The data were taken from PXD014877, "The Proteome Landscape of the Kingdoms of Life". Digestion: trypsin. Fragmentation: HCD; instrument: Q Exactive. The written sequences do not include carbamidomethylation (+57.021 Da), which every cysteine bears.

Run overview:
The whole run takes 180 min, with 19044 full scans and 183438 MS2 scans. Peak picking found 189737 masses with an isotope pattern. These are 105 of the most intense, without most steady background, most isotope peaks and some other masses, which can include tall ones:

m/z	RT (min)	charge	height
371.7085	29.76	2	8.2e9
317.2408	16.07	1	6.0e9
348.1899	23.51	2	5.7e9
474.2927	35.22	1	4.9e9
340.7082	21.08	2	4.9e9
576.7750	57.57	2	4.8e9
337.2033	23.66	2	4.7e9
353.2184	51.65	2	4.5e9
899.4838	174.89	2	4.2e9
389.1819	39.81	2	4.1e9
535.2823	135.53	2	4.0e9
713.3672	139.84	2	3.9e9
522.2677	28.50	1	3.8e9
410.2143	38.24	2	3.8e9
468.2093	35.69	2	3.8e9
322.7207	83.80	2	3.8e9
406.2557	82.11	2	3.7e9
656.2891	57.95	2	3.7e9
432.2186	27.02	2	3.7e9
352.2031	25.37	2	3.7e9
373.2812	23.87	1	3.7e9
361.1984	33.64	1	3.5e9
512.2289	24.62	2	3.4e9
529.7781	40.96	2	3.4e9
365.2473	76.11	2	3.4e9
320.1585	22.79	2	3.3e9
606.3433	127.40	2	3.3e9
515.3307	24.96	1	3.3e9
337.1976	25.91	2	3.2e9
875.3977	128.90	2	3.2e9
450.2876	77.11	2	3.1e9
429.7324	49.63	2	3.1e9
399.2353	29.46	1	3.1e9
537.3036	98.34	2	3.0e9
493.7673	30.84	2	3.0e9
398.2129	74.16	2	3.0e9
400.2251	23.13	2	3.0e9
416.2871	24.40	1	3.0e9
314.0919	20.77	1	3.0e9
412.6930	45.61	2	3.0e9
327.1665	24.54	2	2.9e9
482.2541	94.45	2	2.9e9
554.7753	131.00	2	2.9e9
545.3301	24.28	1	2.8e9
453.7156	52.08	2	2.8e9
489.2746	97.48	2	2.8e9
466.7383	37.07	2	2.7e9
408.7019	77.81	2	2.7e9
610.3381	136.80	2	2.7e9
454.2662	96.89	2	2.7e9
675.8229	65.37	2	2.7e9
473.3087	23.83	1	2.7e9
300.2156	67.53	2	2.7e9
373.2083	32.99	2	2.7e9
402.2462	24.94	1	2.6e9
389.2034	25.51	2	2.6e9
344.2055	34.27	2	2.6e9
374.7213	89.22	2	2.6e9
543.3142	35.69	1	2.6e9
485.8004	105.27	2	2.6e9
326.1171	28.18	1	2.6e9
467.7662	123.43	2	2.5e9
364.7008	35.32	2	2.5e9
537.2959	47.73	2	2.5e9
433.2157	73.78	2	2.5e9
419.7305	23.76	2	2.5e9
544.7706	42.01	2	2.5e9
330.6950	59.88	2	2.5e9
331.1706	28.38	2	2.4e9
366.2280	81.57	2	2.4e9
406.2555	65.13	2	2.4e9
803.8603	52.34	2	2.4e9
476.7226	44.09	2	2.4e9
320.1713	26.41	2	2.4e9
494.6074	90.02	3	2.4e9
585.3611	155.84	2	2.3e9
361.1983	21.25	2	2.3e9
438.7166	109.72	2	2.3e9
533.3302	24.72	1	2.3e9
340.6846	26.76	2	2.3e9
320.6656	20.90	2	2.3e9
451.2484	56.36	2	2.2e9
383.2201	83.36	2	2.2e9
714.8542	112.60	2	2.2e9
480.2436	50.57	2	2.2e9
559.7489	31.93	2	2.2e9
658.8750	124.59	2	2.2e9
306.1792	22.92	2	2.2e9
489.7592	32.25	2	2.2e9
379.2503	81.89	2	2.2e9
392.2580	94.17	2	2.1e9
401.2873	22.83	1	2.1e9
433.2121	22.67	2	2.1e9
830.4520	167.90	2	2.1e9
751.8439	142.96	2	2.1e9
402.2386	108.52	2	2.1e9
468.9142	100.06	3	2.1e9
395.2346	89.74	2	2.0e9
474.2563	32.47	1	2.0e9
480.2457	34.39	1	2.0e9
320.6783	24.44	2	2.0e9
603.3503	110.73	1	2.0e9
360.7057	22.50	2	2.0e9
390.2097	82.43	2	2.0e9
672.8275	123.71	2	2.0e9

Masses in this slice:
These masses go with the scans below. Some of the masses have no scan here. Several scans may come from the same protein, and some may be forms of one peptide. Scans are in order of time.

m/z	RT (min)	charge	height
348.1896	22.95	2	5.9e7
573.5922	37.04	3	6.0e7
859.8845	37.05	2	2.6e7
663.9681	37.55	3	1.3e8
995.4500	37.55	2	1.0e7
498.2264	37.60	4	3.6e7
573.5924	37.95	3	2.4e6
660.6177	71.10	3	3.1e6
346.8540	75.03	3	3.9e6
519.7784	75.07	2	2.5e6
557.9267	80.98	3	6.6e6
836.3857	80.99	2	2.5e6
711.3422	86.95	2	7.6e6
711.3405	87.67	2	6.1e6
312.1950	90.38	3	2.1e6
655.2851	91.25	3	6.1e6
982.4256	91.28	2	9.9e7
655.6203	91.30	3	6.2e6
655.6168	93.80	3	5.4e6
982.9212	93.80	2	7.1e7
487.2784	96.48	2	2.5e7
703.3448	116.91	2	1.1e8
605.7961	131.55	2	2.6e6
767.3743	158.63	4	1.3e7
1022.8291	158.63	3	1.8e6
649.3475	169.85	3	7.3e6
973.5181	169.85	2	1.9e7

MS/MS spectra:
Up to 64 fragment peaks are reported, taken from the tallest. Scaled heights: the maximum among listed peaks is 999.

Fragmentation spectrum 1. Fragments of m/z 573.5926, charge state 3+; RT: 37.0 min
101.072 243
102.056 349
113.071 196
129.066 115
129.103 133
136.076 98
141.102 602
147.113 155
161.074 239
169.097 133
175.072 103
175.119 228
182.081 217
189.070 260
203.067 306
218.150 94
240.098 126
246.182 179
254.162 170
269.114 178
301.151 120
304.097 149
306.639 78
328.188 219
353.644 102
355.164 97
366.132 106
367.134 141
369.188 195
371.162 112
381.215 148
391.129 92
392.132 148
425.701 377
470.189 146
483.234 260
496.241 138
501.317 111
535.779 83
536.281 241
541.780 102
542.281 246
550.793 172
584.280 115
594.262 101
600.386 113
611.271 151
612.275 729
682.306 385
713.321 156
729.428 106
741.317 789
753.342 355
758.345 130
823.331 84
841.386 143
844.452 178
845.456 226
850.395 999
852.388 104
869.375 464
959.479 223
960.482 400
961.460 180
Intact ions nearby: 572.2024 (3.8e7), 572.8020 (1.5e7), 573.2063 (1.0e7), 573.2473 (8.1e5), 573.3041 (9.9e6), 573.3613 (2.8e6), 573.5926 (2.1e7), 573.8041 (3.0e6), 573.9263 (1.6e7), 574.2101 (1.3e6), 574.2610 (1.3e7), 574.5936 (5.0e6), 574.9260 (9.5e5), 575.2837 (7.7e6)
ID: RPDNEEQPAADDYAK
Confidence in the match: 99%
Protein: Aspartate--tRNA ligase, cytoplasmic (RCJMB04_16g5, Q5ZJQ5)
Labelled peaks:
* 850.395 = y8
* 741.317 = b6
* 612.275 = b5
* 141.102 = internal PA-CO
* 869.375 = b7
* 682.306 = y6
* 425.701 = y8^2
* 753.342 = y7
* 102.056 = E immonium
* 483.234 = b4
* 101.072 = Q immonium
* 369.188 = b3
* 254.162 = b2
* 713.321 = a6
* 147.113 = y1
* 611.271 = y5
* 381.215 = y3
* 470.189 = internal PAADD
* 841.386 = a7
* 496.241 = y4
* 169.097 = internal PA
* 129.103 = y1-H2O
* 584.280 = a5
* 371.162 = b6^2
* 594.262 = b5-H2O
* 136.076 = Y immonium
* 355.164 = internal EQP
* 218.150 = y2
* 306.639 = b5^2

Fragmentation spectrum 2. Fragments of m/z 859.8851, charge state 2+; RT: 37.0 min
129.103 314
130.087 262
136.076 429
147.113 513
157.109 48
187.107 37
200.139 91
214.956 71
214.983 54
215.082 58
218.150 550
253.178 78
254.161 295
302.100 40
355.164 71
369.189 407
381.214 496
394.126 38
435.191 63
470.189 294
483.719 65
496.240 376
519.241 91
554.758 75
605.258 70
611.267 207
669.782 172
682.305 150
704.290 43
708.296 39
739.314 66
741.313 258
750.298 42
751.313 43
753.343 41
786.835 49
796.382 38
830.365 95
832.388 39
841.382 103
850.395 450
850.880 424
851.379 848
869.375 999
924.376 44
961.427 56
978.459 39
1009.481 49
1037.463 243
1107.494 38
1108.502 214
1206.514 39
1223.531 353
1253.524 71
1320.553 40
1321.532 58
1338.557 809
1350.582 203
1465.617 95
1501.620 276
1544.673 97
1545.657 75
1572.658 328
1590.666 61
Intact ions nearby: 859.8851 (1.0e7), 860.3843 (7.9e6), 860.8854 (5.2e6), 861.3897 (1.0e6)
The same neutral mass as scan 1, in a different charge state and at about the same time. Recurring here: scan 1's y1, y2, y3, y4, y5, y6, y7 and y8.
ID: RPDNEEQPAADDYAK
Confidence in the match: 99%
Protein: Aspartate--tRNA ligase, cytoplasmic (RCJMB04_16g5, Q5ZJQ5)
Labelled peaks:
* 869.375 = b7
* 851.379 = precursor-NH3^2
* 1338.557 = b12
* 218.150 = y2
* 147.113 = y1
* 381.214 = y3
* 850.395 = y8
* 136.076 = Y immonium
* 850.880 = precursor-H2O^2
* 369.189 = b3
* 496.240 = y4
* 1223.531 = b11
* 1572.658 = b14
* 129.103 = y1-H2O
* 254.161 = b2
* 470.189 = internal PAADD
* 1501.620 = b13
* 130.087 = y1-NH3
* 741.313 = b6
* 1037.463 = b9
* 1108.502 = b10
* 611.267 = y5
* 1350.582 = y12
* 669.782 = b12^2
* 682.305 = y6
* 841.382 = a7
* 1544.673 = a14
* 1465.617 = y13
* 519.241 = b9^2
* 200.139 = y2-H2O
* 554.758 = b10^2
* 355.164 = internal EQP
* 483.719 = b8^2
* 435.191 = b7^2
* 1321.532 = b12-NH3
* 961.427 = y9-NH3
* 786.835 = b14^2
* 751.313 = b13^2
* 753.343 = y7
* 302.100 = internal ADD
* 1320.553 = b12-H2O
* 978.459 = y9
* 1206.514 = b11-NH3
* 832.388 = y8-H2O
* 394.126 = internal DDY
* 1107.494 = y10

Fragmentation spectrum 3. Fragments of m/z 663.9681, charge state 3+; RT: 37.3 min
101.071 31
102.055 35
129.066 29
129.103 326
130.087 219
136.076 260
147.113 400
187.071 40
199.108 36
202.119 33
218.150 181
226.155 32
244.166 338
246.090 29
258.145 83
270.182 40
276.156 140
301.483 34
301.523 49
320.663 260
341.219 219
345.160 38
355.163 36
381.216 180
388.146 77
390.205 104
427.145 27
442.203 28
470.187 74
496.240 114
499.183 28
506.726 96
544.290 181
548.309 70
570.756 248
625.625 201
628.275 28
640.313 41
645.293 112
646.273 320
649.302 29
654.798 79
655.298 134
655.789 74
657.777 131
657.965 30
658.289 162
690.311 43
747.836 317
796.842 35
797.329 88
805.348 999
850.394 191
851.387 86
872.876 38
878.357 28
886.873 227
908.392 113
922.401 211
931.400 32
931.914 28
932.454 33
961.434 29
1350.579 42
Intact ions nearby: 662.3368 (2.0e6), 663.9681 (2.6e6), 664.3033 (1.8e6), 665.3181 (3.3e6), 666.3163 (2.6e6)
Relative to scan 1, the neutral mass is about 271.13 Da heavier. Recurring here: scan 1's y1, y2, y3, y4 and y8. Moved by the same mass, divided by the ion's charge: that scan's b3 to 640.313 (b5 here), b5^2 to 442.203 (b7^2 here), b6^2 to 506.726 (b8^2 here).
ID: DRRPDNEEQPAADDYAK
Confidence in the match: 99%
Protein: Aspartate--tRNA ligase, cytoplasmic (RCJMB04_16g5, Q5ZJQ5)
Labelled peaks:
* 805.348 = b14^2
* 147.113 = y1
* 129.103 = y1-H2O
* 747.836 = b13^2
* 136.076 = Y immonium
* 320.663 = b5^2
* 570.756 = b9^2
* 886.873 = b15^2
* 130.087 = y1-NH3
* 922.401 = b16^2
* 625.625 = y16^3
* 850.394 = y8
* 218.150 = y2
* 381.216 = y3
* 658.289 = precursor-NH3^3
* 496.240 = y4
* 506.726 = b8^2
* 851.387 = y15-NH3^2
* 654.798 = b11^2
* 470.187 = internal PAADD
* 690.311 = b12^2
* 1350.579 = y12
* 640.313 = b5
* 187.071 = internal AD
* 355.163 = internal EQP
* 796.842 = b14-NH3^2
* 102.055 = E immonium
* 101.071 = Q immonium
* 657.965 = precursor-H2O^3
* 961.434 = y9-NH3
* 442.203 = b7^2
* 878.357 = b15-NH3^2

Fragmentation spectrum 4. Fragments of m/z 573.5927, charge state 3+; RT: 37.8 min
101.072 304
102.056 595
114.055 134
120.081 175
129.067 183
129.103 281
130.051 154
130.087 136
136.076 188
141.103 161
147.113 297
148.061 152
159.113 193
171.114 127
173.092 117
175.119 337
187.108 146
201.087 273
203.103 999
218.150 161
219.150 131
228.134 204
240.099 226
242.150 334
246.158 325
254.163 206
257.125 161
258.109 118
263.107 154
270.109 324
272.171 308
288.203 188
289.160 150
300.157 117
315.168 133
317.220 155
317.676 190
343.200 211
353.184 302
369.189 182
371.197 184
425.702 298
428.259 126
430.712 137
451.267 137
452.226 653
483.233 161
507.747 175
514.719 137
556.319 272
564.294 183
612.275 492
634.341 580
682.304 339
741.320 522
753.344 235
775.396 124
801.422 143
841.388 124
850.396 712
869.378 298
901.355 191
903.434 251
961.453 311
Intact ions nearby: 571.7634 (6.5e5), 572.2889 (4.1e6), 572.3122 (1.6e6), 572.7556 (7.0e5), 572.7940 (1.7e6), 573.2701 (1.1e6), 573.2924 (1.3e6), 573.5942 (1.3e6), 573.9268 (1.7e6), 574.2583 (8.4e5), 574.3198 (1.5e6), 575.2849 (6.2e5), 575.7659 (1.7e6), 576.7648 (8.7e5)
The same precursor as scan 1. Recurring here: scan 1's b6, b7, y1, y2, y6, y7, y8 and y8^2.
ID: RPDNEEQPAADDYAK
Confidence in the match: 99%
Protein: Aspartate--tRNA ligase, cytoplasmic (RCJMB04_16g5, Q5ZJQ5)
Labelled peaks:
* 850.396 = y8
* 102.056 = E immonium
* 741.320 = b6
* 612.275 = b5
* 682.304 = y6
* 101.072 = Q immonium
* 425.702 = y8^2
* 869.378 = b7
* 147.113 = y1
* 129.103 = y1-H2O
* 753.344 = y7
* 254.163 = b2
* 136.076 = Y immonium
* 369.189 = b3
* 218.150 = y2
* 483.233 = b4
* 130.087 = y1-NH3
* 841.388 = a7
* 258.109 = internal AAD

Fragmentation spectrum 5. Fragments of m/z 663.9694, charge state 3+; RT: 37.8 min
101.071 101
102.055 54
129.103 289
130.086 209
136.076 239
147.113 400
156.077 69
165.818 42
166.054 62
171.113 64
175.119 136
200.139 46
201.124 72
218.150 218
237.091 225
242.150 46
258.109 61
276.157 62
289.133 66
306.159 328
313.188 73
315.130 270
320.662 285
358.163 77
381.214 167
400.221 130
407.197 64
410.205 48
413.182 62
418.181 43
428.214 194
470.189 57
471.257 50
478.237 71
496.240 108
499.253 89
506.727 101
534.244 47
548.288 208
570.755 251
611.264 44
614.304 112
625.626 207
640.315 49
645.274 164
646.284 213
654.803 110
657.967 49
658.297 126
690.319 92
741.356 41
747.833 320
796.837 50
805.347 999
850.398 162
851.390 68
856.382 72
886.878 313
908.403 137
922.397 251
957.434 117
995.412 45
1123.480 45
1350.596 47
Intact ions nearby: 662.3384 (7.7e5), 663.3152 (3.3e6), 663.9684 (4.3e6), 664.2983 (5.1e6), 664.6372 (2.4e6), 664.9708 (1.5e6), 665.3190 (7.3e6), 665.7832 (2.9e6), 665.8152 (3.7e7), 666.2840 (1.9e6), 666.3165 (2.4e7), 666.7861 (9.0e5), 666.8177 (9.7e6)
The same precursor as scan 3. Recurring here: that scan's b15^2, b16^2, y1, y2, y3, y4, y8 and y16^3.
ID: DRRPDNEEQPAADDYAK
Confidence in the match: 99%
Protein: Aspartate--tRNA ligase, cytoplasmic (RCJMB04_16g5, Q5ZJQ5)
Labelled peaks:
* 805.347 = b14^2
* 147.113 = y1
* 747.833 = b13^2
* 886.878 = b15^2
* 129.103 = y1-H2O
* 320.662 = b5^2
* 922.397 = b16^2
* 570.755 = b9^2
* 136.076 = Y immonium
* 218.150 = y2
* 646.284 = b11-NH3^2
* 130.086 = y1-NH3
* 625.626 = y16^3
* 381.214 = y3
* 850.398 = y8
* 658.297 = precursor-NH3^3
* 654.803 = b11^2
* 496.240 = y4
* 101.071 = Q immonium
* 506.727 = b8^2
* 690.319 = b12^2
* 201.124 = y2-NH3
* 258.109 = internal EQ
* 470.189 = internal PAADD
* 102.055 = E immonium
* 796.837 = b14-NH3^2
* 657.967 = precursor-H2O^3
* 640.315 = b5
* 200.139 = y2-H2O
* 1123.480 = b9-NH3
* 995.412 = b8-NH3
* 611.264 = y5

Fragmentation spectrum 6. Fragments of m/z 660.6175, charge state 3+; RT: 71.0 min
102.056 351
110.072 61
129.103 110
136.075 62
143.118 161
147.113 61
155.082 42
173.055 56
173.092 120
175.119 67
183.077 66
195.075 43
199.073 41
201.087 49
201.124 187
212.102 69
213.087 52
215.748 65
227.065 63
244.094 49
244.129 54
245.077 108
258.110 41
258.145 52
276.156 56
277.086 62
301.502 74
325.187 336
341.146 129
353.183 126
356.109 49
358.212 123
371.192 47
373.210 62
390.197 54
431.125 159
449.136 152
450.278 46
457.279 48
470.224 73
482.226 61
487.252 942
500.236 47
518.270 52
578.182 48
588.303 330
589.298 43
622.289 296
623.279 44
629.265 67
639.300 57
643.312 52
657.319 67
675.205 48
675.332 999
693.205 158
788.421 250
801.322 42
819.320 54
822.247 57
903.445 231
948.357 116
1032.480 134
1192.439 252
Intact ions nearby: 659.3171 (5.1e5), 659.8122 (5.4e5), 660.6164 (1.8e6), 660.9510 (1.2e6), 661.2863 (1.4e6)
ID: EAGIEM[Oxidation]GDEEDLSTPNEK
Confidence in the match: 99%
Protein: Aspartate--tRNA ligase, cytoplasmic (RCJMB04_16g5, Q5ZJQ5)
Labelled peaks:
* 675.332 = y6
* 487.252 = y4
* 102.056 = a1
* 588.303 = y5
* 1192.439 = b11
* 788.421 = y7
* 903.445 = y8
* 201.124 = internal LS
* 449.136 = internal EM[Oxidation]GD
* 1032.480 = y9
* 341.146 = internal PNE
* 353.183 = b4-H2O
* 173.092 = a2
* 948.357 = b9
* 129.103 = y1-H2O
* 245.077 = internal DE
* 470.224 = y4-NH3
* 212.102 = internal PN
* 629.265 = b6-H2O
* 657.319 = y6-H2O
* 183.077 = b2-H2O
* 227.065 = internal DE-H2O
* 277.086 = internal EM[Oxidation]
* 147.113 = y1
* 482.226 = b5-H2O
* 276.156 = y2
* 173.055 = internal GD
* 244.129 = y4^2
* 819.320 = b8
* 390.197 = y3
* 258.145 = y2-H2O
* 201.087 = b2
* 244.094 = internal NE
* 371.192 = b4
* 500.236 = b5
* 801.322 = b8-H2O
* 258.110 = b3

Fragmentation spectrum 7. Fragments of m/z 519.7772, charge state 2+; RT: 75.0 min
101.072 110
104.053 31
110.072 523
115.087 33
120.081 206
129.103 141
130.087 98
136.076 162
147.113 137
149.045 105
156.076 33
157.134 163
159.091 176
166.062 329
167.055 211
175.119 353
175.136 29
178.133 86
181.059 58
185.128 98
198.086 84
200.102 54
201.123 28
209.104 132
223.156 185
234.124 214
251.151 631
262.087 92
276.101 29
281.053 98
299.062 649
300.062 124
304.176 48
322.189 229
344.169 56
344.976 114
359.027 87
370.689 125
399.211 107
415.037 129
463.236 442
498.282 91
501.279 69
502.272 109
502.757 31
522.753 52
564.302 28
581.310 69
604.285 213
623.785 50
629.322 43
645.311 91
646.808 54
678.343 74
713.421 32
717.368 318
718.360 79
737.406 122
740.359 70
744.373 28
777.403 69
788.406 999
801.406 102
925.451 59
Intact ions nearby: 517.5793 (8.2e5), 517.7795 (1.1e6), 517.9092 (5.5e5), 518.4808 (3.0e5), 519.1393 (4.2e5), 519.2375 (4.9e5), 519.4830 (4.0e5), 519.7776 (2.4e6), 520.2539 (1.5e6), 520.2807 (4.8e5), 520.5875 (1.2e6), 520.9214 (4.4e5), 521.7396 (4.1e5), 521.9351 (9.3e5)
ID: LHALWQDR
Confidence in the match: 99%
Protein: Nucleoporin NUP188 (NUP188, A0A8V1A9R3)
Labelled peaks:
* 788.406 = y6
* 251.151 = b2
* 110.072 = H immonium
* 463.236 = y7^2
* 175.119 = y1
* 717.368 = y5
* 322.189 = b3
* 604.285 = y4
* 223.156 = a2
* 159.091 = W immonium
* 157.134 = internal AL-CO
* 209.104 = internal HA
* 101.072 = Q immonium
* 185.128 = internal AL
* 304.176 = b3-H2O

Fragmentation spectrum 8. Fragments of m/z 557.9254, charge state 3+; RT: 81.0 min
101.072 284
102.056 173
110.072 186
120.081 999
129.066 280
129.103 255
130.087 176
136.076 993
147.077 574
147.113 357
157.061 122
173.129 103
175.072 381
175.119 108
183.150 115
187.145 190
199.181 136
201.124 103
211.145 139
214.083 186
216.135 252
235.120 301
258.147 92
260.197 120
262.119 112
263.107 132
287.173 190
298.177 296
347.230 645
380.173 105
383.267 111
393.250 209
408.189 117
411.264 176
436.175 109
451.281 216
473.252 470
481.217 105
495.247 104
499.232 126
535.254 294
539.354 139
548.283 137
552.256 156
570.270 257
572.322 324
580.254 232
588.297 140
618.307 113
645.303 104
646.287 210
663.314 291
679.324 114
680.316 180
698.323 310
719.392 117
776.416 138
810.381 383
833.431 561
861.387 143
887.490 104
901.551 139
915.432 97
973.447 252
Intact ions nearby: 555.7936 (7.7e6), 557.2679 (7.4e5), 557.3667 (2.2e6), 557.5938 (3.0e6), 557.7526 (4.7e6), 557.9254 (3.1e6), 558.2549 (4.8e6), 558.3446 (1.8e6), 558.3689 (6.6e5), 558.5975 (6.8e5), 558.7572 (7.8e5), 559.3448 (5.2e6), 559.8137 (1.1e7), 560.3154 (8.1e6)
ID: HPYTAQYFQCVEK via the M+1 peak
Confidence in the match: 99%
Protein: Nucleoporin NUP188 (NUP188, A0A8V1A9R3)
Labelled peaks:
* 120.081 = F immonium
* 136.076 = Y immonium
* 810.381 = y6
* 147.113 = y1
* 698.323 = b6
* 235.120 = b2
* 535.254 = y4
* 663.314 = y5
* 101.072 = Q immonium
* 570.270 = b5
* 129.103 = y1-H2O
* 973.447 = y7
* 646.287 = y5-NH3
* 110.072 = H immonium
* 680.316 = b6-H2O
* 130.087 = y1-NH3
* 102.056 = E immonium
* 552.256 = b5-H2O
* 861.387 = b7
* 499.232 = b4
* 380.173 = b3-H2O
* 481.217 = b4-H2O
* 645.303 = y5-H2O
* 258.147 = y2-H2O

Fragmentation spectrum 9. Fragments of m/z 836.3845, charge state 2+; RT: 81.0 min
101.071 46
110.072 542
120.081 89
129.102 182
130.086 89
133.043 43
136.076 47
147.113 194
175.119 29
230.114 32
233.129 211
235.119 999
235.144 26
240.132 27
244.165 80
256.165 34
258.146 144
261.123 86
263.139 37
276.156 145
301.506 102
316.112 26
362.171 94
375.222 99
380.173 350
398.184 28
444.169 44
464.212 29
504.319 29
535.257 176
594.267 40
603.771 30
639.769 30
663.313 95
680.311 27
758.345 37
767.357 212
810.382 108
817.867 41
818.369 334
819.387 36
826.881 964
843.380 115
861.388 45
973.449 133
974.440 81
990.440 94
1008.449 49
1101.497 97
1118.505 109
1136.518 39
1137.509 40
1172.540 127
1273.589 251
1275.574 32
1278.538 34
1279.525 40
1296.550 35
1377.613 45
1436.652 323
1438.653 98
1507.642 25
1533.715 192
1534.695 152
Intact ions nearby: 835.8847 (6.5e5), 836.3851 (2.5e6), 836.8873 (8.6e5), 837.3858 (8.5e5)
ID: HPYTAQYFQCVEK via the M+1 peak
Confidence in the match: 99%
Protein: Nucleoporin NUP188 (NUP188, A0A8V1A9R3)
Labelled peaks:
* 235.119 = b2
* 826.881 = precursor-H2O^2
* 110.072 = H immonium
* 380.173 = b3-H2O
* 1436.652 = y11
* 1273.589 = y10
* 767.357 = y12^2
* 233.129 = internal PY-CO
* 147.113 = y1
* 1533.715 = y12
* 129.102 = y1-H2O
* 535.257 = y4
* 276.156 = y2
* 258.146 = y2-H2O
* 973.449 = y7
* 1172.540 = y9
* 843.380 = b7-H2O
* 1118.505 = b9-H2O
* 810.382 = y6
* 375.222 = y3
* 1101.497 = y8
* 663.313 = y5
* 362.171 = internal PYT
* 990.440 = b8-H2O
* 130.086 = y1-NH3
* 120.081 = F immonium
* 261.123 = internal PY
* 1008.449 = b8
* 136.076 = Y immonium
* 101.071 = Q immonium
* 1377.613 = b11-H2O
* 861.388 = b7
* 133.043 = C(cam) immonium
* 1279.525 = b10-NH3
* 1136.518 = b9
* 758.345 = y12-H2O^2
* 1296.550 = b10
* 1278.538 = b10-H2O
* 639.769 = b10-H2O^2
* 464.212 = internal YTAQ
* 398.184 = b3
* 680.311 = b6-H2O
* 1507.642 = b12-NH3

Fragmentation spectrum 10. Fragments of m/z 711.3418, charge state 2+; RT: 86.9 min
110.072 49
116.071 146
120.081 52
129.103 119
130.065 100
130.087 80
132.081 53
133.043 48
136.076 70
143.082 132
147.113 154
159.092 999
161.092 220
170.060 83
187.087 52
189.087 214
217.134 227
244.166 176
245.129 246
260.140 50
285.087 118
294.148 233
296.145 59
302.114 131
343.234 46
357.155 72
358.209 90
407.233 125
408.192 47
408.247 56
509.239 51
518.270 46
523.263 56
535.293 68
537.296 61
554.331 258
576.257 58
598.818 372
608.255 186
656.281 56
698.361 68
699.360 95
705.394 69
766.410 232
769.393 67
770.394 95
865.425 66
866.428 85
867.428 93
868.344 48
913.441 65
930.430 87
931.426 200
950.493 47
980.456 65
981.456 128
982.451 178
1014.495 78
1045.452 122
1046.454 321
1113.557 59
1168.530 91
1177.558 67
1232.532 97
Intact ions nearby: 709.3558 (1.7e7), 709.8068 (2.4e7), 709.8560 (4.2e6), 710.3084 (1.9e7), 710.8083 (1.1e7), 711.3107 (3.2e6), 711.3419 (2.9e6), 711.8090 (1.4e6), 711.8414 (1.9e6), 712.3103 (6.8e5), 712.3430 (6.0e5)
ID: PFYTM[Oxidation]PDPVNPK
Confidence in the match: 99%
Protein: Aspartate--tRNA ligase, cytoplasmic (RCJMB04_16g5, Q5ZJQ5)
Labelled peaks:
* 554.331 = y5
* 245.129 = b2
* 766.410 = y7
* 217.134 = a2
* 244.166 = y2
* 147.113 = y1
* 129.103 = y1-H2O
* 358.209 = y3
* 130.087 = y1-NH3
* 1014.495 = y9
* 136.076 = Y immonium
* 1177.558 = y10
* 913.441 = y8
* 1113.557 = y10-CH4SO
* 656.281 = b5
* 120.081 = F immonium
* 509.239 = b4
* 408.192 = b3
* 950.493 = y9-CH4SO

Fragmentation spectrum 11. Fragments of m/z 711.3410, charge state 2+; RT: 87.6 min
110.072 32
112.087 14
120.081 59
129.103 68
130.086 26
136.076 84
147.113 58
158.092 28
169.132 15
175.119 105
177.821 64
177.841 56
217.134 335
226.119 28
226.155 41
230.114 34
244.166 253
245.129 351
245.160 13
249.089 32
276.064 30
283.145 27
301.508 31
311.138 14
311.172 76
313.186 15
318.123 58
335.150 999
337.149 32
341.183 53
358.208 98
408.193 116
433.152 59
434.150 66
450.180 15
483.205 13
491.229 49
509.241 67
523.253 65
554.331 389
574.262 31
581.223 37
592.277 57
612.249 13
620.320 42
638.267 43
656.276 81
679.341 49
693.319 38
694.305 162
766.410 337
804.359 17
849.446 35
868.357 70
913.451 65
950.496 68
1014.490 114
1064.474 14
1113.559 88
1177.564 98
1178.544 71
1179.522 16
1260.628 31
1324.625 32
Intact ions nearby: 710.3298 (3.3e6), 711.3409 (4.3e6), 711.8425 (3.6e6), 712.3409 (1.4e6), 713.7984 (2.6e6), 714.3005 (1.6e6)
The same precursor as scan 10. The peaks in common include that scan's y1, y2, y3, y5, y7, y8, y9 and y10.
ID: PFYTM[Oxidation]PDPVNPK
Confidence in the match: 99%
Protein: Aspartate--tRNA ligase, cytoplasmic (RCJMB04_16g5, Q5ZJQ5)
Labelled peaks:
* 554.331 = y5
* 245.129 = b2
* 766.410 = y7
* 217.134 = a2
* 244.166 = y2
* 408.193 = b3
* 1014.490 = y9
* 358.208 = y3
* 1177.564 = y10
* 1113.559 = y10-CH4SO
* 136.076 = Y immonium
* 656.276 = b5
* 311.172 = internal PVN
* 868.357 = b7
* 129.103 = y1-H2O
* 950.496 = y9-CH4SO
* 509.241 = b4
* 523.253 = internal PDPVN
* 913.451 = y8
* 120.081 = F immonium
* 147.113 = y1
* 592.277 = b5-CH4SO
* 341.183 = y3-NH3
* 491.229 = b4-H2O
* 679.341 = precursor-CH4SO^2
* 638.267 = b5-H2O
* 226.155 = y2-H2O
* 849.446 = y8-CH4SO
* 249.089 = internal TM[Oxidation]
* 1324.625 = y11
* 1260.628 = y11-CH4SO
* 283.145 = internal FY-CO
* 130.086 = y1-NH3
* 804.359 = b7-CH4SO
* 1064.474 = b9
* 311.138 = internal FY

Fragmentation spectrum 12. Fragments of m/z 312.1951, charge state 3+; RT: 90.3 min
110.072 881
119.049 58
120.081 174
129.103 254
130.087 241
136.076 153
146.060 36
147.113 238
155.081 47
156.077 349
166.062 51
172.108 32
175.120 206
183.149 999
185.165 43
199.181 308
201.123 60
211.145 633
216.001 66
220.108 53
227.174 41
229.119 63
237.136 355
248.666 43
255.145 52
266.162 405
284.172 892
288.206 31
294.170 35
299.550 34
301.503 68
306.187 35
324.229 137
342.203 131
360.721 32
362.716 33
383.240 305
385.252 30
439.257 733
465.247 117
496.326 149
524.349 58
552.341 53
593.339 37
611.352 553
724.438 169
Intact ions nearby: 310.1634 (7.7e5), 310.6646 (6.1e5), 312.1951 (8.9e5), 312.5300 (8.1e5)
ID: PIIDLVHK
Confidence in the match: 90%
Could also be: PILDLVHK - 10%
Protein: Nucleoporin NUP188 (NUP188, A0A8V1A9R3)
Labelled peaks (best match):
* 183.149 = a2
* 284.172 = y2
* 110.072 = H immonium
* 439.257 = b4
* 211.145 = b2
* 611.352 = y5
* 266.162 = y2-H2O
* 237.136 = internal VH
* 199.181 = internal II-CO
* 383.240 = y3
* 129.103 = y1-H2O
* 130.087 = y1-NH3
* 147.113 = y1
* 724.438 = y6
* 496.326 = y4
* 324.229 = b3
* 342.203 = internal IID
* 465.247 = internal DLVH
* 229.119 = internal ID
* 201.123 = internal ID-CO
* 524.349 = a5
* 552.341 = b5
* 248.666 = y4^2
* 227.174 = internal II
* 593.339 = y5-H2O

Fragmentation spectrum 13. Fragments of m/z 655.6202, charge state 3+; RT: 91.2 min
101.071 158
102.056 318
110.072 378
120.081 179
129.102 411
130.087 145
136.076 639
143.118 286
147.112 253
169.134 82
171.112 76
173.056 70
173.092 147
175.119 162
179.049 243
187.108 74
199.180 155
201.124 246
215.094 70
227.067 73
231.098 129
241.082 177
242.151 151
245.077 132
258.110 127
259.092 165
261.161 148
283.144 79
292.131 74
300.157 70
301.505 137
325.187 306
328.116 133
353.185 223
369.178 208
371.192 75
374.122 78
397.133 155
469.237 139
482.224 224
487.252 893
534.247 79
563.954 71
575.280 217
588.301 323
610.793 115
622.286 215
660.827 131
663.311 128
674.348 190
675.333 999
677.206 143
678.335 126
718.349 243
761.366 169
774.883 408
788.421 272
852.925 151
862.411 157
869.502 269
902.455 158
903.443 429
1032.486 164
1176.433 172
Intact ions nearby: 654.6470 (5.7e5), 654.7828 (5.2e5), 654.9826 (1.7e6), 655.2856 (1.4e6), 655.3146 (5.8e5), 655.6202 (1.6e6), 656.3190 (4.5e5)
ID: EAGIEMGDEEDLSTPNEK via the M+1 peak
Confidence in the match: 99%
Protein: Aspartate--tRNA ligase, cytoplasmic (RCJMB04_16g5, Q5ZJQ5)
Labelled peaks:
* 675.333 = y6
* 487.252 = y4
* 903.443 = y8
* 129.102 = y1-H2O
* 588.301 = y5
* 102.056 = a1
* 788.421 = y7
* 147.112 = y1
* 482.224 = b5-H2O
* 353.185 = b4-H2O
* 1176.433 = b11
* 1032.486 = y9
* 242.151 = internal AGI
* 173.092 = a2
* 130.087 = y1-NH3
* 469.237 = y4-H2O
* 258.110 = b3
* 374.122 = internal DEE
* 371.192 = b4
* 300.157 = internal GIE

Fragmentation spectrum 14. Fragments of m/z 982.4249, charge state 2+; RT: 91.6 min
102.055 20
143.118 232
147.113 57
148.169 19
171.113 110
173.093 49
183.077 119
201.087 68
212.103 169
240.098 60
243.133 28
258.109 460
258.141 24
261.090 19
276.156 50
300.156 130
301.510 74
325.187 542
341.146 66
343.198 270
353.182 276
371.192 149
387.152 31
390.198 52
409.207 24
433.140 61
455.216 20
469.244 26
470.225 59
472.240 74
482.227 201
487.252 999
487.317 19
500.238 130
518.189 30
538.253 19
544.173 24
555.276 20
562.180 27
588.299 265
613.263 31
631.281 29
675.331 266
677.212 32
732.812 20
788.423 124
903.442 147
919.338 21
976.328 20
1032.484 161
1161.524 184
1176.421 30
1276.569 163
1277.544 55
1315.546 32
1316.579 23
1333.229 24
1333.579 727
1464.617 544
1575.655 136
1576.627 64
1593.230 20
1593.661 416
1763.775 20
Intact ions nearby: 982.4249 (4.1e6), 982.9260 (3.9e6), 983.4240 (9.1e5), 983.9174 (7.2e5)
Against scan 6, this peptide measures about 16.00 Da lighter. Recurring here: that scan's y2, y3, y4, y5, y6, y7, y8 and y9.
ID: EAGIEMGDEEDLSTPNEK
Confidence in the match: 99%
Protein: Aspartate--tRNA ligase, cytoplasmic (RCJMB04_16g5, Q5ZJQ5)
Labelled peaks:
* 487.252 = y4
* 1333.579 = y12
* 1464.617 = y13
* 258.109 = b3
* 1593.661 = y14
* 353.182 = b4-H2O
* 343.198 = a4
* 675.331 = y6
* 588.299 = y5
* 143.118 = internal GI-CO
* 482.227 = b5-H2O
* 1161.524 = y10
* 212.103 = internal PN
* 1032.484 = y9
* 371.192 = b4
* 903.442 = y8
* 1575.655 = y14-H2O
* 500.238 = b5
* 300.156 = internal GIE
* 788.423 = y7
* 183.077 = b2-H2O
* 171.113 = internal GI
* 472.240 = a5
* 201.087 = b2
* 341.146 = internal PNE
* 1576.627 = y14-NH3
* 433.140 = internal EMGD
* 240.098 = b3-H2O
* 470.225 = y4-NH3
* 147.113 = y1
* 390.198 = y3
* 276.156 = y2
* 173.093 = a2
* 613.263 = b6-H2O
* 631.281 = b6
* 243.133 = internal IE
* 469.244 = y4-H2O
* 732.812 = y13^2
* 1763.775 = y16
* 102.055 = a1
* 261.090 = internal EM

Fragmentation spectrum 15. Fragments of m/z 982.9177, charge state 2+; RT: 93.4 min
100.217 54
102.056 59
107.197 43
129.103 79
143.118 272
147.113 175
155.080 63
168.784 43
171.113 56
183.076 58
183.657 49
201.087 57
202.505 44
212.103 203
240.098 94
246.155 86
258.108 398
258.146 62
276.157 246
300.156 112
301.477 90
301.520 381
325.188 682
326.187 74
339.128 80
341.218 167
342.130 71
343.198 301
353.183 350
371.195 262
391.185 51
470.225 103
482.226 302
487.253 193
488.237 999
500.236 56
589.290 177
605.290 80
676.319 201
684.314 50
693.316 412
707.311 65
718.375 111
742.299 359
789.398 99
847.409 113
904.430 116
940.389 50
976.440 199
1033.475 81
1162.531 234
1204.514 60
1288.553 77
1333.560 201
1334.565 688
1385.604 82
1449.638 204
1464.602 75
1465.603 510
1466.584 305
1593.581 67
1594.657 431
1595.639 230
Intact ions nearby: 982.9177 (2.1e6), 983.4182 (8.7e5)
Relative to scan 14, this peptide measures about 0.99 Da heavier. Recurring here: that scan's b2, b3, b4, b5, y1 and y2. Moved by the same mass: scan 14's y3 to 391.185, y4 to 488.237, y5 to 589.290, y6 to 676.319, y7 to 789.398.
ID: EAGIEMGDEEDLSTPN[Deamidated]EK
Confidence in the match: 99%
Protein: Aspartate--tRNA ligase, cytoplasmic (RCJMB04_16g5, Q5ZJQ5)
Labelled peaks:
* 488.237 = y4
* 1334.565 = y12
* 1465.603 = y13
* 1594.657 = y14
* 258.108 = b3
* 353.183 = b4-H2O
* 482.226 = b5-H2O
* 343.198 = a4
* 143.118 = internal GI-CO
* 371.195 = b4
* 276.157 = y2
* 1162.531 = y10
* 676.319 = y6
* 589.290 = y5
* 147.113 = y1
* 904.430 = y8
* 300.156 = internal GIE
* 470.225 = y4-H2O
* 789.398 = y7
* 240.098 = b3-H2O
* 1033.475 = y9
* 129.103 = y1-H2O
* 342.130 = internal PN[Deamidated]E
* 258.146 = y2-H2O
* 102.056 = a1
* 183.076 = b2-H2O
* 201.087 = b2
* 171.113 = internal GI
* 500.236 = b5
* 391.185 = y3

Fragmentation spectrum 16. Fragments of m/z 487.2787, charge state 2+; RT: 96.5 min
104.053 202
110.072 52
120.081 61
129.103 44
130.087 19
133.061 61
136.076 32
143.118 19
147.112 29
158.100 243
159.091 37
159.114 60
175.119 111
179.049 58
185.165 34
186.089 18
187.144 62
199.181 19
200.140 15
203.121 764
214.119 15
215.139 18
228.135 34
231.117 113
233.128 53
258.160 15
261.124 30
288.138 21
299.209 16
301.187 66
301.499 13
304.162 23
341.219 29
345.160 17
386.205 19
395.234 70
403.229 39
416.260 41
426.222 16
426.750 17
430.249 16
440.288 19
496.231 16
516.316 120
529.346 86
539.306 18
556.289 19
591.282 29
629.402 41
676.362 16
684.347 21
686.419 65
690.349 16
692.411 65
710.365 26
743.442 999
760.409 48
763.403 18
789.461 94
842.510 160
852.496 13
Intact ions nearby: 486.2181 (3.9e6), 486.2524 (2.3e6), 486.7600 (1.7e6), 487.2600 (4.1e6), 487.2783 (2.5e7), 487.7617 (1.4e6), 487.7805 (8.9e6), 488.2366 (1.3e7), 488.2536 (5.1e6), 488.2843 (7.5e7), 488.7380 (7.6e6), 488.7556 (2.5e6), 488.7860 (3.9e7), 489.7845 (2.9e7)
ID: MVGGILVER
Confidence in the match: 99%
Protein: Prefoldin subunit 2 (LOC776719, A0A8V1AAC8)
Labelled peaks:
* 743.442 = y7
* 203.121 = a2
* 104.053 = M immonium
* 842.510 = y8
* 516.316 = y4
* 231.117 = b2
* 175.119 = y1
* 686.419 = y6
* 629.402 = y5
* 403.229 = y3
* 228.135 = internal GGI
* 341.219 = internal GGIL
* 304.162 = y2
* 288.138 = b3
* 386.205 = y3-NH3
* 345.160 = b4
* 214.119 = internal VGG

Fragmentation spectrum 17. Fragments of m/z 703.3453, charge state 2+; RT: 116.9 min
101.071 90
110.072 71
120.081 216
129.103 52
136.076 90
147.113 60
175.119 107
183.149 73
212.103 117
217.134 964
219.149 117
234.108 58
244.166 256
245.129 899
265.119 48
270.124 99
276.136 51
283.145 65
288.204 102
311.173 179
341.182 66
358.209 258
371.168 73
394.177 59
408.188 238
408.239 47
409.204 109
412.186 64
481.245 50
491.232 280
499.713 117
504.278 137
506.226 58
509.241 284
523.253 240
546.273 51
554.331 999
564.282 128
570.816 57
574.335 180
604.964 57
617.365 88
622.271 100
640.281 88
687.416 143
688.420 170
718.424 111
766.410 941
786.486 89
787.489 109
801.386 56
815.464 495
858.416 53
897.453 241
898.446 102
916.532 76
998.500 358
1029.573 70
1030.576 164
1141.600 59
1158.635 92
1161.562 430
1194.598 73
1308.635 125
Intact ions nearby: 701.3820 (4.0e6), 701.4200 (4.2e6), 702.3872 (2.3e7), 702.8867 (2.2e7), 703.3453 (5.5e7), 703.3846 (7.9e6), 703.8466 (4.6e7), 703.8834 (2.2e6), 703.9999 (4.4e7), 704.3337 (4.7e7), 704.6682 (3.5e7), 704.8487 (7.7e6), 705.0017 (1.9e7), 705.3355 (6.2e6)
Relative to scan 11, this peptide measures about 15.99 Da lighter. The peaks in common include scan 11's b2, b4, y1, y2, y3, y5 and y7. Shifted by that mass: that scan's b5 to 640.281, y8 to 897.453, y9 to 998.500, y10 to 1161.562, y11 to 1308.635.
ID: PFYTMPDPVNPK
Confidence in the match: 99%
Protein: Aspartate--tRNA ligase, cytoplasmic (RCJMB04_16g5, Q5ZJQ5)
Labelled peaks:
* 554.331 = y5
* 217.134 = a2
* 766.410 = y7
* 245.129 = b2
* 1161.562 = y10
* 998.500 = y9
* 509.241 = b4
* 491.232 = b4-H2O
* 358.209 = y3
* 244.166 = y2
* 897.453 = y8
* 523.253 = internal PDPVN
* 120.081 = F immonium
* 311.173 = internal PVN
* 1308.635 = y11
* 212.103 = internal NP
* 622.271 = b5-H2O
* 136.076 = Y immonium
* 640.281 = b5
* 341.182 = y3-NH3
* 412.186 = internal FYT
* 147.113 = y1
* 394.177 = internal FYT-H2O
* 129.103 = y1-H2O
* 481.245 = a4
* 265.119 = internal YT

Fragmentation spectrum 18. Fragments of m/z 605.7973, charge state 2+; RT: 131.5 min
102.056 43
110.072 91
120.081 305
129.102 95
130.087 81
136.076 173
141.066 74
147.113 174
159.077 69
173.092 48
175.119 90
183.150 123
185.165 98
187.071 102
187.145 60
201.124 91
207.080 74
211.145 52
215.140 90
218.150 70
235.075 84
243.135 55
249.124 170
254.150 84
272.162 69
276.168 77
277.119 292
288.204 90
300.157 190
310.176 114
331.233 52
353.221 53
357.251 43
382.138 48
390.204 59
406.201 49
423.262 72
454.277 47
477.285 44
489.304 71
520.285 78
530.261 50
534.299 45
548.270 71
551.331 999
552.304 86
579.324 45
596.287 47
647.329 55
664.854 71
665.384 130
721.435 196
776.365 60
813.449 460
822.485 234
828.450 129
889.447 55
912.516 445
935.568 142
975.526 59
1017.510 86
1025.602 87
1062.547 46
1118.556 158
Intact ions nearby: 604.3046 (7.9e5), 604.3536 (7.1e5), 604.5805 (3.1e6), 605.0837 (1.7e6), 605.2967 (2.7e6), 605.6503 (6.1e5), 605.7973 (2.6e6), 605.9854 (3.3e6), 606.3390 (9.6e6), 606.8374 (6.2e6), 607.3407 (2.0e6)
ID: M[Oxidation]SFYIELYK via the M+1 peak
Confidence in the match: 99%
Protein: Nucleoporin NUP188 (NUP188, A0A8V1A9R3)
Labelled peaks:
* 120.081 = F immonium
* 147.113 = y1
* 136.076 = Y immonium
* 665.384 = y5
* 828.450 = y6
* 310.176 = y2
* 129.102 = y1-H2O
* 552.304 = y4
* 235.075 = b2
* 130.087 = y1-NH3
* 207.080 = a2
* 423.262 = y3
* 975.526 = y7
* 406.201 = internal YIE
* 596.287 = precursor-H2O^2
* 1062.547 = y8
* 534.299 = y4-H2O
* 102.056 = E immonium

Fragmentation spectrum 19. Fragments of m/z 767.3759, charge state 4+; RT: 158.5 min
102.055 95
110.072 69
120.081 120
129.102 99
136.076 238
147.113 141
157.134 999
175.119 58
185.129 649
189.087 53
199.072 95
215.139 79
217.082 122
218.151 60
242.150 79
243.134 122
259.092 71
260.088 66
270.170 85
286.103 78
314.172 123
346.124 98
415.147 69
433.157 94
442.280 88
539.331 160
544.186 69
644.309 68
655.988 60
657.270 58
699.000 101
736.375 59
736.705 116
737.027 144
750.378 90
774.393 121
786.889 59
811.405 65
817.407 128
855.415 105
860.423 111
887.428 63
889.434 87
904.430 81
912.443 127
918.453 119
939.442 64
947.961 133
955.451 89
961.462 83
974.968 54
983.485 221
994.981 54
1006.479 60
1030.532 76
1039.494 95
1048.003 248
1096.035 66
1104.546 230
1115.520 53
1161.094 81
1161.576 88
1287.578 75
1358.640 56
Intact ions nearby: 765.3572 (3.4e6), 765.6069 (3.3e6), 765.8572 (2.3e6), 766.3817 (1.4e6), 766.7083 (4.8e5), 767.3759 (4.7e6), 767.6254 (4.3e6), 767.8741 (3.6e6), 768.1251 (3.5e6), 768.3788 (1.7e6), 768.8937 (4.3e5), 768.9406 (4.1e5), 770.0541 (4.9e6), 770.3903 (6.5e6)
ID: ALESSEELLEAANHTLATANNHDFAQAAK
Confidence in the match: 99%
Protein: Fibronectin type III and SPRY domain-containing protein 1 (LOC107051263, A0A8V1ADN1)
Labelled peaks:
* 157.134 = a2
* 185.129 = b2
* 1048.003 = y20^2
* 1104.546 = y21^2
* 983.485 = y19^2
* 147.113 = y1
* 947.961 = y18^2
* 817.407 = y23^3
* 912.443 = y17^2
* 314.172 = b3
* 243.134 = internal LE
* 217.082 = internal ES
* 774.393 = y22^3
* 120.081 = F immonium
* 918.453 = y26^3
* 736.705 = y21^3
* 860.423 = y24^3
* 855.415 = y16^2
* 699.000 = y20^3
* 129.102 = y1-H2O
* 346.124 = internal SEE
* 1039.494 = y20-NH3^2
* 199.072 = internal ES-H2O
* 102.055 = E immonium
* 433.157 = internal ESSE
* 750.378 = y7
* 889.434 = y25^3
* 961.462 = y27^3
* 1161.094 = y22^2
* 215.139 = internal TL
* 259.092 = internal EE
* 110.072 = H immonium
* 644.309 = y12^2
* 1096.035 = y21-NH3^2
* 939.442 = y18-NH3^2
* 887.428 = y8
* 218.151 = y2
* 655.988 = y19^3
* 786.889 = y15^2
* 736.375 = y14^2
* 1358.640 = y13
* 974.968 = y19-NH3^2
* 189.087 = internal ES-CO
* 1115.520 = y10

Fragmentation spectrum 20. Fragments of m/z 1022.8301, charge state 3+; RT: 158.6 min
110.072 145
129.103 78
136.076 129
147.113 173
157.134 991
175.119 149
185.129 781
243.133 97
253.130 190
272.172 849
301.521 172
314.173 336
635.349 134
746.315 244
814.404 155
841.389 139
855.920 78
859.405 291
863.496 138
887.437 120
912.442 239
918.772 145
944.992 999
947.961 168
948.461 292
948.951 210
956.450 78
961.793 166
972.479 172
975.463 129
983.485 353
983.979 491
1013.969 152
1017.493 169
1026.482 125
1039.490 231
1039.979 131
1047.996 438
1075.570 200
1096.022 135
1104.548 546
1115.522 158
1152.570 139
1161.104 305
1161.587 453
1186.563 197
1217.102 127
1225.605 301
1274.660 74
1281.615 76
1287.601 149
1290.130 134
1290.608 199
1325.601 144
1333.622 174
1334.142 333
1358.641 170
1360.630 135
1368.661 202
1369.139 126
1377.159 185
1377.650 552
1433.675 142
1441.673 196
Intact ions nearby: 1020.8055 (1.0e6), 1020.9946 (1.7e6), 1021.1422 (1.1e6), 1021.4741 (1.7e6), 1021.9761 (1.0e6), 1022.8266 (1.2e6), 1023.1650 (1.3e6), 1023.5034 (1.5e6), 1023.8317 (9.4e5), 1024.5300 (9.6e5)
The same neutral mass as scan 19, at another charge and at about the same time. Shared peaks include scan 19's y10, y13, y17^2, y18^2, y19^2, y20^2, y21^2 and y22^2.
ID: ALESSEELLEAANHTLATANNHDFAQAAK
Confidence in the match: 99%
Protein: Fibronectin type III and SPRY domain-containing protein 1 (LOC107051263, A0A8V1ADN1)
Labelled peaks:
* 157.134 = a2
* 185.129 = b2
* 1377.650 = y26^2 M+1
* 1104.548 = y21^2
* 983.979 = y19^2 M+1
* 1047.996 = y20^2
* 983.485 = y19^2
* 314.173 = b3
* 1161.104 = y22^2
* 1225.605 = y23^2
* 948.461 = y18^2 M+1
* 859.405 = b8
* 746.315 = b7
* 912.442 = y17^2
* 1039.490 = y20-NH3^2
* 1368.661 = y26-NH3^2
* 1186.563 = y11
* 1441.673 = y27^2
* 1377.159 = y26^2
* 1333.622 = y25^2
* 147.113 = y1
* 972.479 = b9
* 1358.641 = y13
* 947.961 = y18^2
* 1115.522 = y10
* 1287.601 = y12
* 110.072 = H immonium
* 1325.601 = b25^2
* 1152.570 = y22-NH3^2
* 841.389 = b8-H2O
* 1096.022 = y21-NH3^2
* 635.349 = y6
* 1290.130 = y24^2
* 1217.102 = y23-NH3^2
* 887.437 = y8
* 243.133 = internal LE
* 129.103 = y1-H2O
* 1281.615 = b24-NH3^2

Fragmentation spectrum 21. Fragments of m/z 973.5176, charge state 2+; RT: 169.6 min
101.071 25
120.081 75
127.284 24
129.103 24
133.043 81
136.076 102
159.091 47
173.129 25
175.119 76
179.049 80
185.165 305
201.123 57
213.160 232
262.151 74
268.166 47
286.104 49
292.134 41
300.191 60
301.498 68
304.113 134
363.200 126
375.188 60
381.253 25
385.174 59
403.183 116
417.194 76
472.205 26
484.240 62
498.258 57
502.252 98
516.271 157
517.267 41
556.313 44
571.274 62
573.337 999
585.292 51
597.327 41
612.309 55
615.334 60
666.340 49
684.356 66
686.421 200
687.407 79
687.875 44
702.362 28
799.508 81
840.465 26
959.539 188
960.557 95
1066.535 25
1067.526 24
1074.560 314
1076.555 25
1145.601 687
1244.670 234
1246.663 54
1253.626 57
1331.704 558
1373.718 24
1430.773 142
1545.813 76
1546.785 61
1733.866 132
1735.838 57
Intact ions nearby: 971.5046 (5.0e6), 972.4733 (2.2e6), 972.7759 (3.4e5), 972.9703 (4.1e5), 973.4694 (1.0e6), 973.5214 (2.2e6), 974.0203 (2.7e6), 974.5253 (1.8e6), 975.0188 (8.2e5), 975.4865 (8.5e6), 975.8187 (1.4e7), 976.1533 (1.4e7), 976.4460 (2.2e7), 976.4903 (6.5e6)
ID: VISTDVSVADCLLPITSR
Confidence in the match: 99%
Protein: Nucleoporin NUP188 (NUP188, A0A8V1A9R3)
Labelled peaks:
* 573.337 = y5
* 1145.601 = y10
* 1331.704 = y12
* 1074.560 = y9
* 185.165 = a2
* 1244.670 = y11
* 213.160 = b2
* 686.421 = y6
* 959.539 = y8
* 516.271 = b5
* 1430.773 = y13
* 304.113 = internal STD
* 1733.866 = y16
* 363.200 = y3
* 403.183 = internal STDV
* 133.043 = C(cam) immonium
* 799.508 = y7
* 175.119 = y1
* 1545.813 = y14
* 262.151 = y2
* 684.356 = b7-H2O
* 300.191 = b3
* 615.334 = b6
* 498.258 = b5-H2O
* 201.123 = internal IS
* 286.104 = internal STD-H2O
* 556.313 = y5-NH3
* 597.327 = b6-H2O
* 702.362 = b7
* 173.129 = internal IS-CO
* 1373.718 = b13

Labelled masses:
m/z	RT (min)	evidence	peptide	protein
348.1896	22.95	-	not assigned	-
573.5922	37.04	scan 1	RPDNEEQPAADDYAK	Aspartate--tRNA ligase, cytoplasmic (Q5ZJQ5)
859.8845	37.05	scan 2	RPDNEEQPAADDYAK	Aspartate--tRNA ligase, cytoplasmic (Q5ZJQ5)
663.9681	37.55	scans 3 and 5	DRRPDNEEQPAADDYAK	Aspartate--tRNA ligase, cytoplasmic (Q5ZJQ5)
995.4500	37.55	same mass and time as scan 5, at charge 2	DRRPDNEEQPAADDYAK	Aspartate--tRNA ligase, cytoplasmic (Q5ZJQ5)
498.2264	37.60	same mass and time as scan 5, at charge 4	DRRPDNEEQPAADDYAK	Aspartate--tRNA ligase, cytoplasmic (Q5ZJQ5)
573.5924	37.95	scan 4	RPDNEEQPAADDYAK	Aspartate--tRNA ligase, cytoplasmic (Q5ZJQ5)
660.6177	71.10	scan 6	EAGIEM[Oxidation]GDEEDLSTPNEK	Aspartate--tRNA ligase, cytoplasmic (Q5ZJQ5)
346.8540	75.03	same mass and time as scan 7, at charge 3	LHALWQDR	NUP188
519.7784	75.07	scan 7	LHALWQDR	NUP188
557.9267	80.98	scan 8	HPYTAQYFQCVEK via the M+1 peak	NUP188
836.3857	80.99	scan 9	HPYTAQYFQCVEK via the M+1 peak	NUP188
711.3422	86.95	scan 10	PFYTM[Oxidation]PDPVNPK	Aspartate--tRNA ligase, cytoplasmic (Q5ZJQ5)
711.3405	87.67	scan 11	PFYTM[Oxidation]PDPVNPK	Aspartate--tRNA ligase, cytoplasmic (Q5ZJQ5)
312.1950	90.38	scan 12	PIIDLVHK	NUP188
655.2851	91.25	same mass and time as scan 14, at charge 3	EAGIEMGDEEDLSTPNEK	Aspartate--tRNA ligase, cytoplasmic (Q5ZJQ5)
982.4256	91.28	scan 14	EAGIEMGDEEDLSTPNEK	Aspartate--tRNA ligase, cytoplasmic (Q5ZJQ5)
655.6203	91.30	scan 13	EAGIEMGDEEDLSTPNEK via the M+1 peak	Aspartate--tRNA ligase, cytoplasmic (Q5ZJQ5)
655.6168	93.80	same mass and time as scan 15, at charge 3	EAGIEMGDEEDLSTPN[Deamidated]EK	Aspartate--tRNA ligase, cytoplasmic (Q5ZJQ5)
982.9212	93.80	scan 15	EAGIEMGDEEDLSTPN[Deamidated]EK	Aspartate--tRNA ligase, cytoplasmic (Q5ZJQ5)
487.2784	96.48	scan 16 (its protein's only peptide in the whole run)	MVGGILVER	Prefoldin subunit 2 (A0A8V1AAC8) (rests on one peptide)
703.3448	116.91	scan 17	PFYTMPDPVNPK	Aspartate--tRNA ligase, cytoplasmic (Q5ZJQ5)
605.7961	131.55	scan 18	M[Oxidation]SFYIELYK via the M+1 peak	NUP188
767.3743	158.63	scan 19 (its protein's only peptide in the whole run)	ALESSEELLEAANHTLATANNHDFAQAAK	Fibronectin type III and SPRY domain-containing protein 1 (A0A8V1ADN1) (rests on one peptide)
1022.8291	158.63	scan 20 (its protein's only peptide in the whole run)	ALESSEELLEAANHTLATANNHDFAQAAK	Fibronectin type III and SPRY domain-containing protein 1 (A0A8V1ADN1) (rests on one peptide)
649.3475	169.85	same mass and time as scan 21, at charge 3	VISTDVSVADCLLPITSR	NUP188
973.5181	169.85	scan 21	VISTDVSVADCLLPITSR	NUP188

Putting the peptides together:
- Scans 1, 2, 3, 4, 5, 6, 10, 11, 13, 14, 15 and 17: 4 peptides of Aspartate--tRNA ligase, cytoplasmic (RCJMB04_16g5, Q5ZJQ5). These scans cover residues 12-28, 359-376 and 402-413 of its 503 residues.
- Scans 7, 8, 9, 12, 18 and 21: 5 peptides of Nucleoporin NUP188 (NUP188, A0A8V1A9R3). These scans cover residues 150-162, 469-477, 566-591 and 985-992 of its 1766 residues.